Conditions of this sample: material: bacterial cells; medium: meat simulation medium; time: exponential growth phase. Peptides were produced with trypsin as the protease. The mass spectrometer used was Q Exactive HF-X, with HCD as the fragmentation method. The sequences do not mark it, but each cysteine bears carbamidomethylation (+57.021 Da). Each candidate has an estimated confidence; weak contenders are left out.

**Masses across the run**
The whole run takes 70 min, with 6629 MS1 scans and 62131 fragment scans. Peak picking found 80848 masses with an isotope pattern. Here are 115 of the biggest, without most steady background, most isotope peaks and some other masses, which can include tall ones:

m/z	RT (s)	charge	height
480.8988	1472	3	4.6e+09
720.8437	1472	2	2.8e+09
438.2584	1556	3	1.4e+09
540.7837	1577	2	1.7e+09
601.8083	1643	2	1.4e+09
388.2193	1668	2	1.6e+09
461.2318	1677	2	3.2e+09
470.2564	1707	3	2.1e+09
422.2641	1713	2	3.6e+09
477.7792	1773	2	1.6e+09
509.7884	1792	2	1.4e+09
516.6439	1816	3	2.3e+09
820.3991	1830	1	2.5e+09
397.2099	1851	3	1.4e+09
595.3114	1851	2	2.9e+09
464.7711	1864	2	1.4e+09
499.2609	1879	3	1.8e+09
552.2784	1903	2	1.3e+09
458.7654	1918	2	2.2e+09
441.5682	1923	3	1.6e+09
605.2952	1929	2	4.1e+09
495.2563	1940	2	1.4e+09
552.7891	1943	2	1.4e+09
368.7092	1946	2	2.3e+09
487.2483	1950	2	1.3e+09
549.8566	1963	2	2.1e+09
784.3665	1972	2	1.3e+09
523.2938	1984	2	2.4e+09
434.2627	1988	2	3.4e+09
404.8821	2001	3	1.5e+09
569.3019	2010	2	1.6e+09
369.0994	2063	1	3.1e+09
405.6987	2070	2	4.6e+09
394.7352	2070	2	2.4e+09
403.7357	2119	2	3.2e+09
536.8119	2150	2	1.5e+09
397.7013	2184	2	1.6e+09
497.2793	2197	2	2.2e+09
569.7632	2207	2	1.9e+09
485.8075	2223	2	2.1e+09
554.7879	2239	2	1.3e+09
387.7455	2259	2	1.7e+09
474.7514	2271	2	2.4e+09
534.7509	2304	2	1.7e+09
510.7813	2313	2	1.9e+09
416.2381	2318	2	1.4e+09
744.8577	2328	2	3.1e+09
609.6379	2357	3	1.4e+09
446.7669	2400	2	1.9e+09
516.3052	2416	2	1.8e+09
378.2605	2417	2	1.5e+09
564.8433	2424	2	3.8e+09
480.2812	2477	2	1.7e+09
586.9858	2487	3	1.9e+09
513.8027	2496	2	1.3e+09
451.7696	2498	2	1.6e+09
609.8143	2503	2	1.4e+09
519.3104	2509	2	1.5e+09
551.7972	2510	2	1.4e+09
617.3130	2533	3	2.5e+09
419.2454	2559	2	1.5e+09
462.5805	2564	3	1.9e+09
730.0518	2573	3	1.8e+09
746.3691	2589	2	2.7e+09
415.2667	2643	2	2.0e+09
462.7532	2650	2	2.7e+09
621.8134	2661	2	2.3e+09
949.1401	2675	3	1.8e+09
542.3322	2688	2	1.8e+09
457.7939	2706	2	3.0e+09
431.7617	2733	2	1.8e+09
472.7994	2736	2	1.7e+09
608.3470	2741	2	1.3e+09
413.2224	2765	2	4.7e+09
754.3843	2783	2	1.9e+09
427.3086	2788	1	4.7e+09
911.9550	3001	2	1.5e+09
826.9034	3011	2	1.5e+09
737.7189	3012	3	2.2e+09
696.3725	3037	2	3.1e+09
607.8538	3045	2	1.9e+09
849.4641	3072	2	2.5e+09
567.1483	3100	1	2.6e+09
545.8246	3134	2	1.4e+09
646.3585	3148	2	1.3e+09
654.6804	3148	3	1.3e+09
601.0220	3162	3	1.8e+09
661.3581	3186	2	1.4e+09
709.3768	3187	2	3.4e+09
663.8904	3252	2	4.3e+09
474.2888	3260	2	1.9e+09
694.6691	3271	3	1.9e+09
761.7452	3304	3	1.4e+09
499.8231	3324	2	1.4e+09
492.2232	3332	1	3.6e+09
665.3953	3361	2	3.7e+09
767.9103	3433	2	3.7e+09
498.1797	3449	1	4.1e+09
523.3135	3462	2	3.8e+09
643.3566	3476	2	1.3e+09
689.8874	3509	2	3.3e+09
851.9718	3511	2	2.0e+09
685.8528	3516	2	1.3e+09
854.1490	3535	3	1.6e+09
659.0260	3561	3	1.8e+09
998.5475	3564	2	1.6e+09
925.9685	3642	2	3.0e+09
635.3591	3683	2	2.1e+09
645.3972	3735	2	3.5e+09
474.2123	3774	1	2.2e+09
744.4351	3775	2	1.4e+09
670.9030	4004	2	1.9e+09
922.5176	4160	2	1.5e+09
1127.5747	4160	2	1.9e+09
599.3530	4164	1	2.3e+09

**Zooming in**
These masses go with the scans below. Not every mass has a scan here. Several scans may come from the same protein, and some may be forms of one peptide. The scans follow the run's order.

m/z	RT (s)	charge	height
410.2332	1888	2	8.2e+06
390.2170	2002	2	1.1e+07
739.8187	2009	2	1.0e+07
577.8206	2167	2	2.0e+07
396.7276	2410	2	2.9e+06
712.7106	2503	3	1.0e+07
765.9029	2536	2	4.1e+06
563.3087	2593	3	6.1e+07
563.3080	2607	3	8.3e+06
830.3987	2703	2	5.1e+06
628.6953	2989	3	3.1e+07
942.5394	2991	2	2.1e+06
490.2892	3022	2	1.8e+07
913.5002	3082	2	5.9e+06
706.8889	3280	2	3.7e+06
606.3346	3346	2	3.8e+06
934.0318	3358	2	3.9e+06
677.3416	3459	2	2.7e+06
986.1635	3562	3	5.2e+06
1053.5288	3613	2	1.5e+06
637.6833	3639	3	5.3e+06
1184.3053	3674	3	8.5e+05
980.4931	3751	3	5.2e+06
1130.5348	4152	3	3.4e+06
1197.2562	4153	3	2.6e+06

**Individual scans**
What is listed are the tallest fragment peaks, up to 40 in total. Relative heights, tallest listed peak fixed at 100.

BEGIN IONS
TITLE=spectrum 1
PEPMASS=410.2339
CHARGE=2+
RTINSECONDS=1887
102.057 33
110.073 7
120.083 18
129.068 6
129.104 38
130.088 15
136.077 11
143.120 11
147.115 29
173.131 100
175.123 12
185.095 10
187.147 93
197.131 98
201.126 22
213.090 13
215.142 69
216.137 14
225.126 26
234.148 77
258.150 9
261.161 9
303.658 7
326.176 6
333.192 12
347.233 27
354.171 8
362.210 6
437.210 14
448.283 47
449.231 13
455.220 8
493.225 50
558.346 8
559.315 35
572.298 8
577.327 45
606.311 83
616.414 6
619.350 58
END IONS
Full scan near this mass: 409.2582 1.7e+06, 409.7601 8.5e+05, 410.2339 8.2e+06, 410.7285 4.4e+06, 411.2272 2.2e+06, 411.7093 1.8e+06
Possible sequences:
1. SLGISTNK, 85%
What each peak is:
mz,ion
129.104,y1-H2O
130.088,y1-NH3
147.115,y1
173.131,a2
201.126,b2
225.126,y4²⁺
258.150,b3
261.161,y2
362.210,y3
559.315,b6
619.350,y6

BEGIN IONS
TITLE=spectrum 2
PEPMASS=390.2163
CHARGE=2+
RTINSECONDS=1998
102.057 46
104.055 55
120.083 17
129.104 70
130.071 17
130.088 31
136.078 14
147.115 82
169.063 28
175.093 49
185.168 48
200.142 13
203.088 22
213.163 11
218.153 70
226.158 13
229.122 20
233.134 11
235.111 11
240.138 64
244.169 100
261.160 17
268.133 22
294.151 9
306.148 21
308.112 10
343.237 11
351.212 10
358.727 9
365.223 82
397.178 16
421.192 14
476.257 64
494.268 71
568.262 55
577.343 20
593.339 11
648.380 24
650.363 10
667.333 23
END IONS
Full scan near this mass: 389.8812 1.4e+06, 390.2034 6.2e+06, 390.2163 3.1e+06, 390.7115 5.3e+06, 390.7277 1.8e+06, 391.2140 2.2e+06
Possible sequences:
1. MAAYVPK, 99%
What each peak is:
mz,ion
104.055,immonium M
129.104,y1-H2O
130.088,y1-NH3
136.078,immonium Y
147.115,y1
175.093,a2
203.088,b2
226.158,y2-H2O
244.169,y2
306.148,internal-AAY
343.237,y3
577.343,y5
648.380,y6
Another precursor seems to contribute: EGVEFAK [z=2] - y2 218.153, y3 365.223, y4 494.268, y5 593.339, y6 650.363

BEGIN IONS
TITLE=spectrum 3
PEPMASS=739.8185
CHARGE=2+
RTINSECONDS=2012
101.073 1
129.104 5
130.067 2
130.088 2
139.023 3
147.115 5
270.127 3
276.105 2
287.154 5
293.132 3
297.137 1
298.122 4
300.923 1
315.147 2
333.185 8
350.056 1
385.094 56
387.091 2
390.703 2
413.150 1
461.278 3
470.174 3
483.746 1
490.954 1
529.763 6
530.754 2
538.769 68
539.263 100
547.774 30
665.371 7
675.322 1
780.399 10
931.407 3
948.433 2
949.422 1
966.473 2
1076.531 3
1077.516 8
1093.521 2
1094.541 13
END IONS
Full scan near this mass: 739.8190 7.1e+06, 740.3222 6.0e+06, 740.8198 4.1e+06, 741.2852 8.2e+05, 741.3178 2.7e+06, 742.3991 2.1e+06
Possible sequences: unassigned

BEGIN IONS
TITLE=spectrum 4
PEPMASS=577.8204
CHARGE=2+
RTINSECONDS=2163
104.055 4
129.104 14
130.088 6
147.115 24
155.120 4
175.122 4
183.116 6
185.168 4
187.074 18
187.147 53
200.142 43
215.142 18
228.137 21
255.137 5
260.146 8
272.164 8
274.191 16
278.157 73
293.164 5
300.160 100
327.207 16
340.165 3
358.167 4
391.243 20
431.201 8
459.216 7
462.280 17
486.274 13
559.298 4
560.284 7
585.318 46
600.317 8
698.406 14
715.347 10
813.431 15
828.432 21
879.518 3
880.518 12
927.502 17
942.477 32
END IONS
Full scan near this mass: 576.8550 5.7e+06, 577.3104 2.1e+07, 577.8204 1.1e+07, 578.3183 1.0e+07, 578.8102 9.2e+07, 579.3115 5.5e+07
Possible sequences:
1. NLVIDNPQNK, 99%
What each peak is:
mz,ion
129.104,y1-H2O
130.088,y1-NH3
147.115,y1
200.142,a2
228.137,b2
327.207,b3
340.165,internal-NPQ
486.274,y4
600.317,y5
715.347,y6
828.432,y7
927.502,y8
Another precursor seems to contribute: TLEDLPQNAR [z=2] - y1 175.122, b2 215.142, b4 459.216, y5 585.318, y6 698.406, y7 813.431, y8 942.477

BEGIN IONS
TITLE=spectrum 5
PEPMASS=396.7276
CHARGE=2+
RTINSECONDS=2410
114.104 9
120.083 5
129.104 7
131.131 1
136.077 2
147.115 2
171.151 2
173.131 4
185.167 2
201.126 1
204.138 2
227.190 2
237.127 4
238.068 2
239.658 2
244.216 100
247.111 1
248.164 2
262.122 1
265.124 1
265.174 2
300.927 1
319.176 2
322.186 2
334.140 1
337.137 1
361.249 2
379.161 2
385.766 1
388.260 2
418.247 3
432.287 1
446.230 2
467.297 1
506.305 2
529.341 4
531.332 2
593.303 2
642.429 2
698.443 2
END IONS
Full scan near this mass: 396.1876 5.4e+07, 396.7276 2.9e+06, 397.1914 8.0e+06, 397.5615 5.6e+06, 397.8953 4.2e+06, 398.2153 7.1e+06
Possible sequences:
1. GGFLVGSR, 40%
What each peak is:
mz,ion
120.083,immonium F
262.122,b3
319.176,y3
418.247,y4
531.332,y5

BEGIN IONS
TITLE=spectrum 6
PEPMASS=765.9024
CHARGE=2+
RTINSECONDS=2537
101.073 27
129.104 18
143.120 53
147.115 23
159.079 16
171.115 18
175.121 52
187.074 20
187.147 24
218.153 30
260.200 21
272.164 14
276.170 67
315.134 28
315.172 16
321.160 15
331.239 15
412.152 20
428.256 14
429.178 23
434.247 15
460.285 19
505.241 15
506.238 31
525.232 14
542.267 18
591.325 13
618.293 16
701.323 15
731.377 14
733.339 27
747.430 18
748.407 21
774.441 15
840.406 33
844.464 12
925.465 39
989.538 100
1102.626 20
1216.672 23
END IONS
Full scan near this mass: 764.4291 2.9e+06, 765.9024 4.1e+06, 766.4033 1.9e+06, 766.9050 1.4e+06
Possible sequences: unknown

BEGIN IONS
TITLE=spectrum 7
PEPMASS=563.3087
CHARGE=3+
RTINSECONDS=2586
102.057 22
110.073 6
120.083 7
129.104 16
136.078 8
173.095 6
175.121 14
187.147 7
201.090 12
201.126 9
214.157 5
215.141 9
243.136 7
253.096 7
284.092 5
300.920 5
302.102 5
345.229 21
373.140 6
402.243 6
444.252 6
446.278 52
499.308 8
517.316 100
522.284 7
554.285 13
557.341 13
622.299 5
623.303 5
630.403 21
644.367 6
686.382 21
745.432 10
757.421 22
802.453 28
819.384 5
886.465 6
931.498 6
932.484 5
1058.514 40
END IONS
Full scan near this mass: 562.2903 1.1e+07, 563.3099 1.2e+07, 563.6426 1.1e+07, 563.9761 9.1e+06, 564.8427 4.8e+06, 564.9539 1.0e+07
Possible sequences:
1. KVSELEAEGDIATGIR, 99%
What each peak is:
mz,ion
102.057,immonium E
173.095,internal-AT
175.121,y1
201.090,internal-EA
215.141,internal-EL-CO
243.136,internal-EL
284.092,internal-EGD-H2O
302.102,internal-EGD
345.229,y3
373.140,internal-AEGD
444.252,b4
446.278,y4
499.308,y5-H2O
517.316,y5
557.341,b5
630.403,y6
686.382,b6
745.432,y7
757.421,b7
802.453,y8
886.465,b8
931.498,y9
1058.514,b10

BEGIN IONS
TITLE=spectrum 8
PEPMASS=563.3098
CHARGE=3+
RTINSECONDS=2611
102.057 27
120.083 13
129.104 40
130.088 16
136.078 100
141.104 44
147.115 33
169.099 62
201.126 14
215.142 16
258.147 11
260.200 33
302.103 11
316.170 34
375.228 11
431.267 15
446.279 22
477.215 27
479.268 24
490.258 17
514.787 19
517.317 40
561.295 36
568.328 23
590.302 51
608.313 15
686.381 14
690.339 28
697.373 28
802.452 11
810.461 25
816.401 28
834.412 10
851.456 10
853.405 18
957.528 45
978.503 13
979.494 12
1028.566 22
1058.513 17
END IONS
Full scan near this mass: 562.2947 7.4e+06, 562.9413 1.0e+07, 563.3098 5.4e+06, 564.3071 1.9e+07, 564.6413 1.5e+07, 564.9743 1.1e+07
The same precursor as scan 7 and at about the same time. Recurring here: scan 7's b6, b10, y4, y5 and y8.
Possible sequences:
1. KVSELEAEGDIATGIR, 90%
What each peak is:
mz,ion
102.057,immonium E
446.279,y4
517.317,y5
686.381,b6
802.452,y8
1058.513,b10

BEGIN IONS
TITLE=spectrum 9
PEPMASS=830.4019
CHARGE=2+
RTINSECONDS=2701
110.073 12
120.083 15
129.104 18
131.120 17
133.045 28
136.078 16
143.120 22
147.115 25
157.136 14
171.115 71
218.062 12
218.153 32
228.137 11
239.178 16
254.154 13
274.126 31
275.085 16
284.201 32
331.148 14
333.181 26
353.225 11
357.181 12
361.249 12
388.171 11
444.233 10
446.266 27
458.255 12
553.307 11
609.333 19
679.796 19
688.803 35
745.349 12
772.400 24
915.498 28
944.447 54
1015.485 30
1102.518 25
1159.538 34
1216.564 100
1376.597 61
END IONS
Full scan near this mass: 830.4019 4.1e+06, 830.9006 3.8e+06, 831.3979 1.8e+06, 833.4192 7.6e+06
Possible sequences:
1. VAICGGSAGDYYLDAK, 99%
What each peak is:
mz,ion
129.104,y1-H2O
133.045,immonium C(cam)
136.078,immonium Y
143.120,a2
147.115,y1
171.115,b2
218.062,internal-CG
218.153,y2
274.126,internal-IC
275.085,internal-CGG
284.201,b3
331.148,internal-ICG
333.181,y3
388.171,internal-ICGG
444.233,b4
446.266,y4
609.333,y5
679.796,y13-H2O²⁺
688.803,y13²⁺
745.349,y14²⁺
772.400,y6
944.447,y8
1015.485,y9
1102.518,y10
1159.538,y11
1216.564,y12
1376.597,y13

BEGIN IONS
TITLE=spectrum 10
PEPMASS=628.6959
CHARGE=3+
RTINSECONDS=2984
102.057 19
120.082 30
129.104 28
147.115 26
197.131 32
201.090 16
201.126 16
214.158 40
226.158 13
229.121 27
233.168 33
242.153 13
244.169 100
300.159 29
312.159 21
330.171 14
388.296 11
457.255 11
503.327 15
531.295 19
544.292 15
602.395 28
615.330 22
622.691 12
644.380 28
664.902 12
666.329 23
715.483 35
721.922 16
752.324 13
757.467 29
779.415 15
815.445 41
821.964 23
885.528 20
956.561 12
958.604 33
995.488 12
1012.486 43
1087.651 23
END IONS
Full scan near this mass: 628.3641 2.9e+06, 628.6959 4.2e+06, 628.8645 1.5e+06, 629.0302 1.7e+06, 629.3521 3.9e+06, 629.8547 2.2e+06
Possible sequences:
1. QIAENAGLEGSVIVDKLK, 99%
What each peak is:
mz,ion
102.057,immonium E
129.104,y1-H2O
147.115,y1
214.158,a2
242.153,b2
300.159,internal-GLE
388.296,y3
503.327,y4
602.395,y5
622.691,p-H2O³⁺
664.902,y13²⁺
666.329,b7-H2O
715.483,y6
721.922,y14²⁺
779.415,b8-H2O
821.964,y16²⁺
958.604,y9
1087.651,y10
Another precursor seems to contribute: DTLISLASPANR [z=2] - b3 330.171, y4 457.255, y5 544.292, y6 615.330, y8 815.445

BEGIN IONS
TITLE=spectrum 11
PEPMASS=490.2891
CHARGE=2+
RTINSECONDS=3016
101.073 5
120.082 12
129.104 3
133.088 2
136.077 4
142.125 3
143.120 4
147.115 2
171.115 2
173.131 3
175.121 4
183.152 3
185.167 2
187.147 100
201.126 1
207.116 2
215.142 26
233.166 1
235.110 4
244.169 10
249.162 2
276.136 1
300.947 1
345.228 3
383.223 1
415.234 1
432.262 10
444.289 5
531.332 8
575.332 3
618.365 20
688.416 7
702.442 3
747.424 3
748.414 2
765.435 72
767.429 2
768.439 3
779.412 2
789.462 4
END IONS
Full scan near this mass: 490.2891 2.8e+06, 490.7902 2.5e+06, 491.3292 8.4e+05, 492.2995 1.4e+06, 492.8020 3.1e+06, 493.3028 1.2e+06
Possible sequences:
1. TIFSVSGLR, 99%
What each peak is:
mz,ion
120.082,immonium F
143.120,internal-GL-CO
171.115,internal-GL
175.121,y1
187.147,a2
207.116,internal-FS-CO
215.142,b2
235.110,internal-FS
345.228,y3
383.223,y7²⁺
415.234,y4-NH3
432.262,y4
531.332,y5
618.365,y6
747.424,y7-H2O
748.414,y7-NH3
765.435,y7

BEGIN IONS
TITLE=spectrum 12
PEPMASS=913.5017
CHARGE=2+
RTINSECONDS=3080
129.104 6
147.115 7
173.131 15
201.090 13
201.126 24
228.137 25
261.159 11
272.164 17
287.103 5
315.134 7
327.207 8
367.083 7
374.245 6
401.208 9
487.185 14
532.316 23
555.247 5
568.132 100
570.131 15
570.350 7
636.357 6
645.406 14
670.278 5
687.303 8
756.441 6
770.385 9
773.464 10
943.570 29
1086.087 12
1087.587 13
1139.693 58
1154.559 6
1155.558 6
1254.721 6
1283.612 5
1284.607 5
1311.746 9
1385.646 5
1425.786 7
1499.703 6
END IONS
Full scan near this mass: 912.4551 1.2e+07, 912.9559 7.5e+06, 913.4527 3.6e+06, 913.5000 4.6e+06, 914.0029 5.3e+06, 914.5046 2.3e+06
Possible sequences:
1. SLAENGDPVGLQIGTLNK, 99%
What each peak is:
mz,ion
129.104,y1-H2O
147.115,y1
173.131,a2
201.090,internal-AE
201.126,b2
228.137,internal-LN
261.159,y2
272.164,b3
287.103,internal-NGD
315.134,internal-AEN
374.245,y3
401.208,b4
532.316,y5
555.247,b6-NH3
570.350,y11²⁺
645.406,y6
670.278,b7-NH3
687.303,b7
756.441,y7-NH3
773.464,y7
943.570,y9
1139.693,y11
1254.721,y12
1311.746,y13
1425.786,y14

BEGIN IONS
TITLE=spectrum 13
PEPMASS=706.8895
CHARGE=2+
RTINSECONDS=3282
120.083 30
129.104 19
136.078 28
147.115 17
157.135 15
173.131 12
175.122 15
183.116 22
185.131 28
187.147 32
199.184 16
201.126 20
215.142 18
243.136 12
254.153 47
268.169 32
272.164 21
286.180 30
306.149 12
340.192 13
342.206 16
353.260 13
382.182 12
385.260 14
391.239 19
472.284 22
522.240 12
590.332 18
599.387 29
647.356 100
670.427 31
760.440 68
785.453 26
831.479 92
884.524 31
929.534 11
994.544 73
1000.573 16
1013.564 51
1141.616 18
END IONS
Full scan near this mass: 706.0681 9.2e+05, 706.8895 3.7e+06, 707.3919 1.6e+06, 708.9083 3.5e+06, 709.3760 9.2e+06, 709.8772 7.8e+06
Possible sequences:
1. LSAFYALGSINTR, 99%
What each peak is:
mz,ion
120.083,immonium F
136.078,immonium Y
173.131,a2
175.122,y1
183.116,b2-H2O
201.126,b2
254.153,b3-H2O
272.164,b3
306.149,internal-SAF
382.182,internal-AFY
590.332,y5
647.356,y6
760.440,y7
831.479,y8
994.544,y9
1141.616,y10
Another precursor seems to contribute: LATIEVDAPLEIK [z=2] - y1 147.115, b2 185.131, b3 286.180, y5 599.387, y7 785.453, y8 884.524, y9 1013.564

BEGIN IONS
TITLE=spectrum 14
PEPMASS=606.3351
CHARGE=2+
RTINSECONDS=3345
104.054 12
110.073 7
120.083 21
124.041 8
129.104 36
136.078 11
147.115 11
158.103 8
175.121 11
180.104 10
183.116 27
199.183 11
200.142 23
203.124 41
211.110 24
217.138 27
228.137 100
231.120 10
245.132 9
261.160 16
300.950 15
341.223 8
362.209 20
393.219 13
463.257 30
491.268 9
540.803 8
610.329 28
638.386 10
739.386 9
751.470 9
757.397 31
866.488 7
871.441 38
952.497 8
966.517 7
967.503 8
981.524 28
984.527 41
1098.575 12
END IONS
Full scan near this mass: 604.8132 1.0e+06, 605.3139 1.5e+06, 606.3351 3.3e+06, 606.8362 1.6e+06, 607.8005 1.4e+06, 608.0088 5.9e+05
Possible sequences:
1. LNLNFFTTNK, 99%
What each peak is:
mz,ion
120.083,immonium F
129.104,y1-H2O
147.115,y1
200.142,a2
211.110,b2-NH3
228.137,b2
261.160,y2
341.223,b3
362.209,y3
463.257,y4
610.329,y5
739.386,y6-H2O
757.397,y6
871.441,y7
966.517,y8-H2O
967.503,y8-NH3
984.527,y8
1098.575,y9

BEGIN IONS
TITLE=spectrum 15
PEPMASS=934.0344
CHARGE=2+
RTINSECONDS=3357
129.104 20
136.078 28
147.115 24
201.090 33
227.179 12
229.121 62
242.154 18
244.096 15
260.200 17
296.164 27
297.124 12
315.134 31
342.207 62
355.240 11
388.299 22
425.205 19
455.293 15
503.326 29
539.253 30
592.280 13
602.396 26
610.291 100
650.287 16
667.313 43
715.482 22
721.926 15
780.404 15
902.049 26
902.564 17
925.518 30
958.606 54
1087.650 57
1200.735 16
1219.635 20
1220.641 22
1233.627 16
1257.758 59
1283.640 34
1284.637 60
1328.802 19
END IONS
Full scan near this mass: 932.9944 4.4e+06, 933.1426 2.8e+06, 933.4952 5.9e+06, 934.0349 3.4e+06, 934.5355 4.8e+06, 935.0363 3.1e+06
Compared with scan 10, the neutral mass is about 17.01 Da lighter. The peaks in common include that scan's y1, y3, y4, y5, y6, y9, y10 and y14²⁺.
Possible sequences:
1. [-17.0265]-QIAENAGLEGSVIVDKLK, 90%
What each peak is:
mz,ion
129.104,y1-H2O
147.115,y1
201.090,internal-AE
242.154,internal-AGL
244.096,internal-EN
260.200,y2
296.164,b3
297.124,internal-AEN-H2O
315.134,internal-AEN
388.299,y3
425.205,b4
503.326,y4
539.253,b5
592.280,b6-H2O
602.396,y5
610.291,b6
650.287,b7-NH3
667.313,b7
715.482,y6
721.926,y14²⁺
780.404,b8
925.518,p-NH3²⁺
958.606,y9
1087.650,y10
1200.735,y11
1257.758,y12
1328.802,y13

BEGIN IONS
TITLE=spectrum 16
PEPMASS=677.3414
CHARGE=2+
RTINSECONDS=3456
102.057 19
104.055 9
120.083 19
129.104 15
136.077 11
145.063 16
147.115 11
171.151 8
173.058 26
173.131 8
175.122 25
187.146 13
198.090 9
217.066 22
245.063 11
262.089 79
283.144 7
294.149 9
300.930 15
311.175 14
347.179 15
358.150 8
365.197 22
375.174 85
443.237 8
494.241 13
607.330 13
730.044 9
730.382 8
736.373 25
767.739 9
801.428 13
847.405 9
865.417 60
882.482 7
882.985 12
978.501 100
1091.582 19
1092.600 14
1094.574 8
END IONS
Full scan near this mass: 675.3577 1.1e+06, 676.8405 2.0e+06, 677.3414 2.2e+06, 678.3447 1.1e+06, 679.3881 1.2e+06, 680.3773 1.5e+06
Possible sequences: no confident match

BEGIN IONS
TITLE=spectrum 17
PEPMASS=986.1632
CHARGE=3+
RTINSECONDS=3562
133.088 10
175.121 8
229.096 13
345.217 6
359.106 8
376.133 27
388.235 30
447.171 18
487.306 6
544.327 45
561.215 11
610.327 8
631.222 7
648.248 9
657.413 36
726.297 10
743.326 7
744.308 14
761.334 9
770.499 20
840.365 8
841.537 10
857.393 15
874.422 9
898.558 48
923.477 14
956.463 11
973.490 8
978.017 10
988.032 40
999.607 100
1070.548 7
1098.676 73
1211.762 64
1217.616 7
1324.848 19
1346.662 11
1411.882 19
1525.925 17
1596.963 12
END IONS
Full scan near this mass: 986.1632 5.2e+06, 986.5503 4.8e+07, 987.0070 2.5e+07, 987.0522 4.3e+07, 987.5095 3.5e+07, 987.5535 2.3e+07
Possible sequences: no confident match

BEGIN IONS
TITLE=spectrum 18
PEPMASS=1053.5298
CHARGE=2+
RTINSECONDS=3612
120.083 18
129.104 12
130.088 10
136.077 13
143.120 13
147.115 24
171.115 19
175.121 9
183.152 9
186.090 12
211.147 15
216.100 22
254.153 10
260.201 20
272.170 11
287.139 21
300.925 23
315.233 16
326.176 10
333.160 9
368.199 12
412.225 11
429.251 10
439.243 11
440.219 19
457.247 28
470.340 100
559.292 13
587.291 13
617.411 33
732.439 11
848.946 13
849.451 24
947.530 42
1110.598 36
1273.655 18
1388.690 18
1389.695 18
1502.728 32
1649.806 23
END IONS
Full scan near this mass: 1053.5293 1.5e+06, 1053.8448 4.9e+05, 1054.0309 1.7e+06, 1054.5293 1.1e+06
Possible sequences:
1. GLTNAFNDYYSQDFPLIK, 99%
What each peak is:
mz,ion
120.083,immonium F
129.104,y1-H2O
130.088,y1-NH3
136.077,immonium Y
143.120,a2
147.115,y1
171.115,b2
183.152,internal-PL-CO
186.090,internal-NA
211.147,internal-PL
216.100,internal-TN
254.153,b3-H2O
260.201,y2
287.139,internal-TNA
333.160,internal-NAF
368.199,b4-H2O
429.251,a5
440.219,b5-NH3
457.247,b5
470.340,y4
587.291,b6-NH3
617.411,y5
732.439,y6
947.530,y8
1110.598,y9
1273.655,y10
1388.690,y11
1389.695,y11 isotope
1502.728,y12
1649.806,y13

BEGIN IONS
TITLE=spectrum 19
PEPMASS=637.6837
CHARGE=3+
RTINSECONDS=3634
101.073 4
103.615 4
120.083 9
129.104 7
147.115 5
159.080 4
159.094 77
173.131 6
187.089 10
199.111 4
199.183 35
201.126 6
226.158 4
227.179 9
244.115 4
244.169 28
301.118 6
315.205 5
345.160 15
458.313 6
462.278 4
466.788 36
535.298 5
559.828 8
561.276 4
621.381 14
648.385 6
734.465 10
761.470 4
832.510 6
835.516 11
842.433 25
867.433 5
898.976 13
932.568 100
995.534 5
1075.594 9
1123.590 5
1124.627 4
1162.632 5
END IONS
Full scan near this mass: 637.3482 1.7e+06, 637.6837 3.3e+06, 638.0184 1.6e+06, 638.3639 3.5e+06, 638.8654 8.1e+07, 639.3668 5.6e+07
Possible sequences:
1. ILGNEFIQKFEEFAPK with an M+1 precursor, 99%
What each peak is:
mz,ion
101.073,immonium Q
120.083,immonium F
129.104,y1-H2O
147.115,y1
199.183,a2
226.158,y2-H2O
227.179,b2
244.169,y2
301.118,internal-GNE
315.205,y3
462.278,y4
842.433,y14²⁺
867.433,y7
898.976,y15²⁺
995.534,y8
1123.590,y9

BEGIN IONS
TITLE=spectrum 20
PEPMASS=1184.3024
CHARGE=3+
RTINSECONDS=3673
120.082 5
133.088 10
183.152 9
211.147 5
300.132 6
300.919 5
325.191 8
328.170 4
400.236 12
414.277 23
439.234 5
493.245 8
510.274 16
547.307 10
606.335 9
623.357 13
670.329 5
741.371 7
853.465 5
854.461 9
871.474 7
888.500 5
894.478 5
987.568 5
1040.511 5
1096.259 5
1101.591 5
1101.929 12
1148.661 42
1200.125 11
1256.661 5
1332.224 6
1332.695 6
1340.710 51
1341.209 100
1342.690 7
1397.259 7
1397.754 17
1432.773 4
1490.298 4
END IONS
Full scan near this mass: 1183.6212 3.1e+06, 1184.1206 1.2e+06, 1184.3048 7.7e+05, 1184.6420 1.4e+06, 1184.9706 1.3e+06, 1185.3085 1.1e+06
Possible sequences:
1. FTPINNALPAIGELNQAEEVNEAKVEVIFPQR, 90%
What each peak is:
mz,ion
120.082,immonium F
300.132,internal-NNA
325.191,internal-PIN
328.170,b3-H2O
400.236,y3
439.234,internal-PINN
510.274,internal-PINNA
547.307,y4
623.357,internal-PINNAL
670.329,b6-NH3
741.371,b7-NH3
853.465,b8-H2O
871.474,b8
888.500,y7
987.568,y8
1101.591,y30³⁺
1101.929,y30³⁺ isotope
1200.125,y21²⁺
1256.661,y22²⁺
1340.710,y24²⁺
1341.209,y24²⁺ isotope
1397.259,y25²⁺
1397.754,y25²⁺ isotope
1432.773,y26²⁺

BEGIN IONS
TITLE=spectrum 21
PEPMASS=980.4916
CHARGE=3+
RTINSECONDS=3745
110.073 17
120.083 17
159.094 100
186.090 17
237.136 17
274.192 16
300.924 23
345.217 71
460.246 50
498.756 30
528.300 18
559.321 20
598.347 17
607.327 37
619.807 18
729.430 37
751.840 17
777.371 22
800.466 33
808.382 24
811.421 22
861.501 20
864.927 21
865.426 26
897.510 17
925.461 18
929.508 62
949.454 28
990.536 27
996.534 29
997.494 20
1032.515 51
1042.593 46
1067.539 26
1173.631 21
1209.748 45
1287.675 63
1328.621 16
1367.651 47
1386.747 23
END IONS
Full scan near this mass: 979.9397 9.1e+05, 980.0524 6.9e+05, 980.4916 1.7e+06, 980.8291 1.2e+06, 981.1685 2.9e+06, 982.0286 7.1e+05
Possible sequences:
1. HVEAGIGFNAANGEWVNMIEAGIVDPTK, 90%
What each peak is:
mz,ion
110.073,immonium H
120.083,immonium F
159.094,immonium W
186.090,internal-NA
237.136,b2
345.217,y3
460.246,y4
498.756,b10²⁺
559.321,y5
607.327,b6
619.807,b13²⁺
729.430,y7
777.371,b15²⁺
800.466,y8
811.421,b8
925.461,b9
929.508,y9
949.454,b18²⁺
1042.593,y10
1067.539,b11
1173.631,y11
1287.675,y12
1367.651,b14
1386.747,y13

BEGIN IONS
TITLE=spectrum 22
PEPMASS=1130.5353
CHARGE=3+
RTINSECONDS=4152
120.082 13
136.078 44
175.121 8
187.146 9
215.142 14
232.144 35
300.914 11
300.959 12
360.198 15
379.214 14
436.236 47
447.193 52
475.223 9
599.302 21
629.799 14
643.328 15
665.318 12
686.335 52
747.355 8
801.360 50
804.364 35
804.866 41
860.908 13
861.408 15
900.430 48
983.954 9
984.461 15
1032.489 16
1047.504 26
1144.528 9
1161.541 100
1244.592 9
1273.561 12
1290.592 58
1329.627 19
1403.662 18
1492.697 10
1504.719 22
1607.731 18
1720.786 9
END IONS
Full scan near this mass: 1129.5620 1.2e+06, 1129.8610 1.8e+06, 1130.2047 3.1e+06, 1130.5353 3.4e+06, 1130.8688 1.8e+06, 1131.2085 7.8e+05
Possible sequences:
1. ALFSSHPYEEPAYDLYTIENFVDSYGFGR with an M+2 precursor, 99%
What each peak is:
mz,ion
120.082,immonium F
136.078,immonium Y
175.121,y1
187.146,internal-TI-CO
215.142,internal-TI
232.144,y2
379.214,y3
436.236,y4
447.193,internal-PAYD
599.302,y5
629.799,b11²⁺
643.328,b6
665.318,b12²⁺
686.335,y6
801.360,y7
804.364,b14²⁺
804.866,b14²⁺ isotope
860.908,b15²⁺
861.408,b15²⁺ isotope
900.430,y8
983.954,b17-H2O²⁺
984.461,b17-H2O²⁺ isotope
1032.489,b9
1047.504,y9
1144.528,y10-NH3
1161.541,b10
1244.592,b21²⁺
1273.561,y11-NH3
1290.592,y11
1329.627,b12
1492.697,b13
1504.719,y13
1607.731,b14

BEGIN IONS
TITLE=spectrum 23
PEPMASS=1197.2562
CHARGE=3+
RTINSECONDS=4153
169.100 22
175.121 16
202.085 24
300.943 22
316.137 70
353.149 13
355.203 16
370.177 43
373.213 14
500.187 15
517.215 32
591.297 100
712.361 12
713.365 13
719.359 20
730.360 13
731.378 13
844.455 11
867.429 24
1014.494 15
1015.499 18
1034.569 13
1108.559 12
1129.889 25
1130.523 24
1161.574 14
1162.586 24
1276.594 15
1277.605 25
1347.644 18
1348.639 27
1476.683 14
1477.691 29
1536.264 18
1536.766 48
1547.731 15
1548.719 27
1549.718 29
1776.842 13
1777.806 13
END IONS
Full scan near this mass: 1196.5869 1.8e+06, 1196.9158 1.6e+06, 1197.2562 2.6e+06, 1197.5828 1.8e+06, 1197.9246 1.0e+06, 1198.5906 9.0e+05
Possible sequences: unknown

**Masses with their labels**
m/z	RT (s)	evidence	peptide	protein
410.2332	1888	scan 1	SLGISTNK	ABC transporter permease (A0AAW9JRH1)
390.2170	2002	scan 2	MAAYVPK	GTP cyclohydrolase 1 type 2 homolog (A0AAW9JWE0)
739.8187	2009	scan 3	not assigned	-
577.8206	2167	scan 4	NLVIDNPQNK	GTP cyclohydrolase 1 type 2 homolog (A0AAW9JWE0)
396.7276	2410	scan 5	GGFLVGSR (only a guess)	Abortive phage infection protein (A0A1Z5AWY3), if the peptide is right
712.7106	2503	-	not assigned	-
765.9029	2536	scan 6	not assigned	-
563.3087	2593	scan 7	KVSELEAEGDIATGIR	groL
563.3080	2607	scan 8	KVSELEAEGDIATGIR	groL
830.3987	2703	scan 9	VAICGGSAGDYYLDAK	GTP cyclohydrolase 1 type 2 homolog (A0AAW9JWE0)
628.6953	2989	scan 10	QIAENAGLEGSVIVDKLK	groL
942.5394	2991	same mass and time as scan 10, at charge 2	QIAENAGLEGSVIVDKLK	groL
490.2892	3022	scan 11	TIFSVSGLR	GTP cyclohydrolase 1 type 2 homolog (A0AAW9JWE0)
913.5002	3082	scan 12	SLAENGDPVGLQIGTLNK	GTP cyclohydrolase 1 type 2 homolog (A0AAW9JWE0)
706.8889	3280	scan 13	LSAFYALGSINTR	Abortive phage infection protein (A0A1Z5AWY3)
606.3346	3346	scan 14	LNLNFFTTNK	ABC transporter permease (A0AAW9JRH1)
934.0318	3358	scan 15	[-17.0265]-QIAENAGLEGSVIVDKLK	groL
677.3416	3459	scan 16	not assigned	-
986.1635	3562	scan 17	not assigned	-
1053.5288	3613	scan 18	GLTNAFNDYYSQDFPLIK	Abortive phage infection protein (A0A1Z5AWY3)
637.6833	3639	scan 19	ILGNEFIQKFEEFAPK with an M+1 precursor	GTP cyclohydrolase 1 type 2 homolog (A0AAW9JWE0)
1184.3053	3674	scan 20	FTPINNALPAIGELNQAEEVNEAKVEVIFPQR	GTP cyclohydrolase 1 type 2 homolog (A0AAW9JWE0)
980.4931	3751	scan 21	HVEAGIGFNAANGEWVNMIEAGIVDPTK	groL
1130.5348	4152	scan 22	ALFSSHPYEEPAYDLYTIENFVDSYGFGR with an M+2 precursor	GTP cyclohydrolase 1 type 2 homolog (A0AAW9JWE0)
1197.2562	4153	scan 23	not assigned	-

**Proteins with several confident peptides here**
- Scans 1 and 14: 2 peptides of ABC transporter permease (RAK27_04435, A0AAW9JRH1). These scans cover residues 171-178 and 285-294 of its 297 residues.
- Scans 2, 4, 9, 11, 12, 19, 20 and 22: 8 peptides of GTP cyclohydrolase 1 type 2 homolog (RAK27_04765, A0AAW9JWE0). These scans cover residues 4-37, 77-86, 139-145, 180-211, 219-247, 266-274 and 287-302 of its 374 residues.
- Scans 7, 8, 10, 15 and 21: 3 peptides of Chaperonin GroEL (groL, A0AAW9JW03). These scans cover residues 423-438 and 450-495 of its 543 residues.
- Scans 13 and 18: 2 peptides of Abortive phage infection protein (BN424_mp0014, A0A1Z5AWY3). These scans cover residues 175-187 and 220-237 of its 284 residues. Scan 5 may belong here too.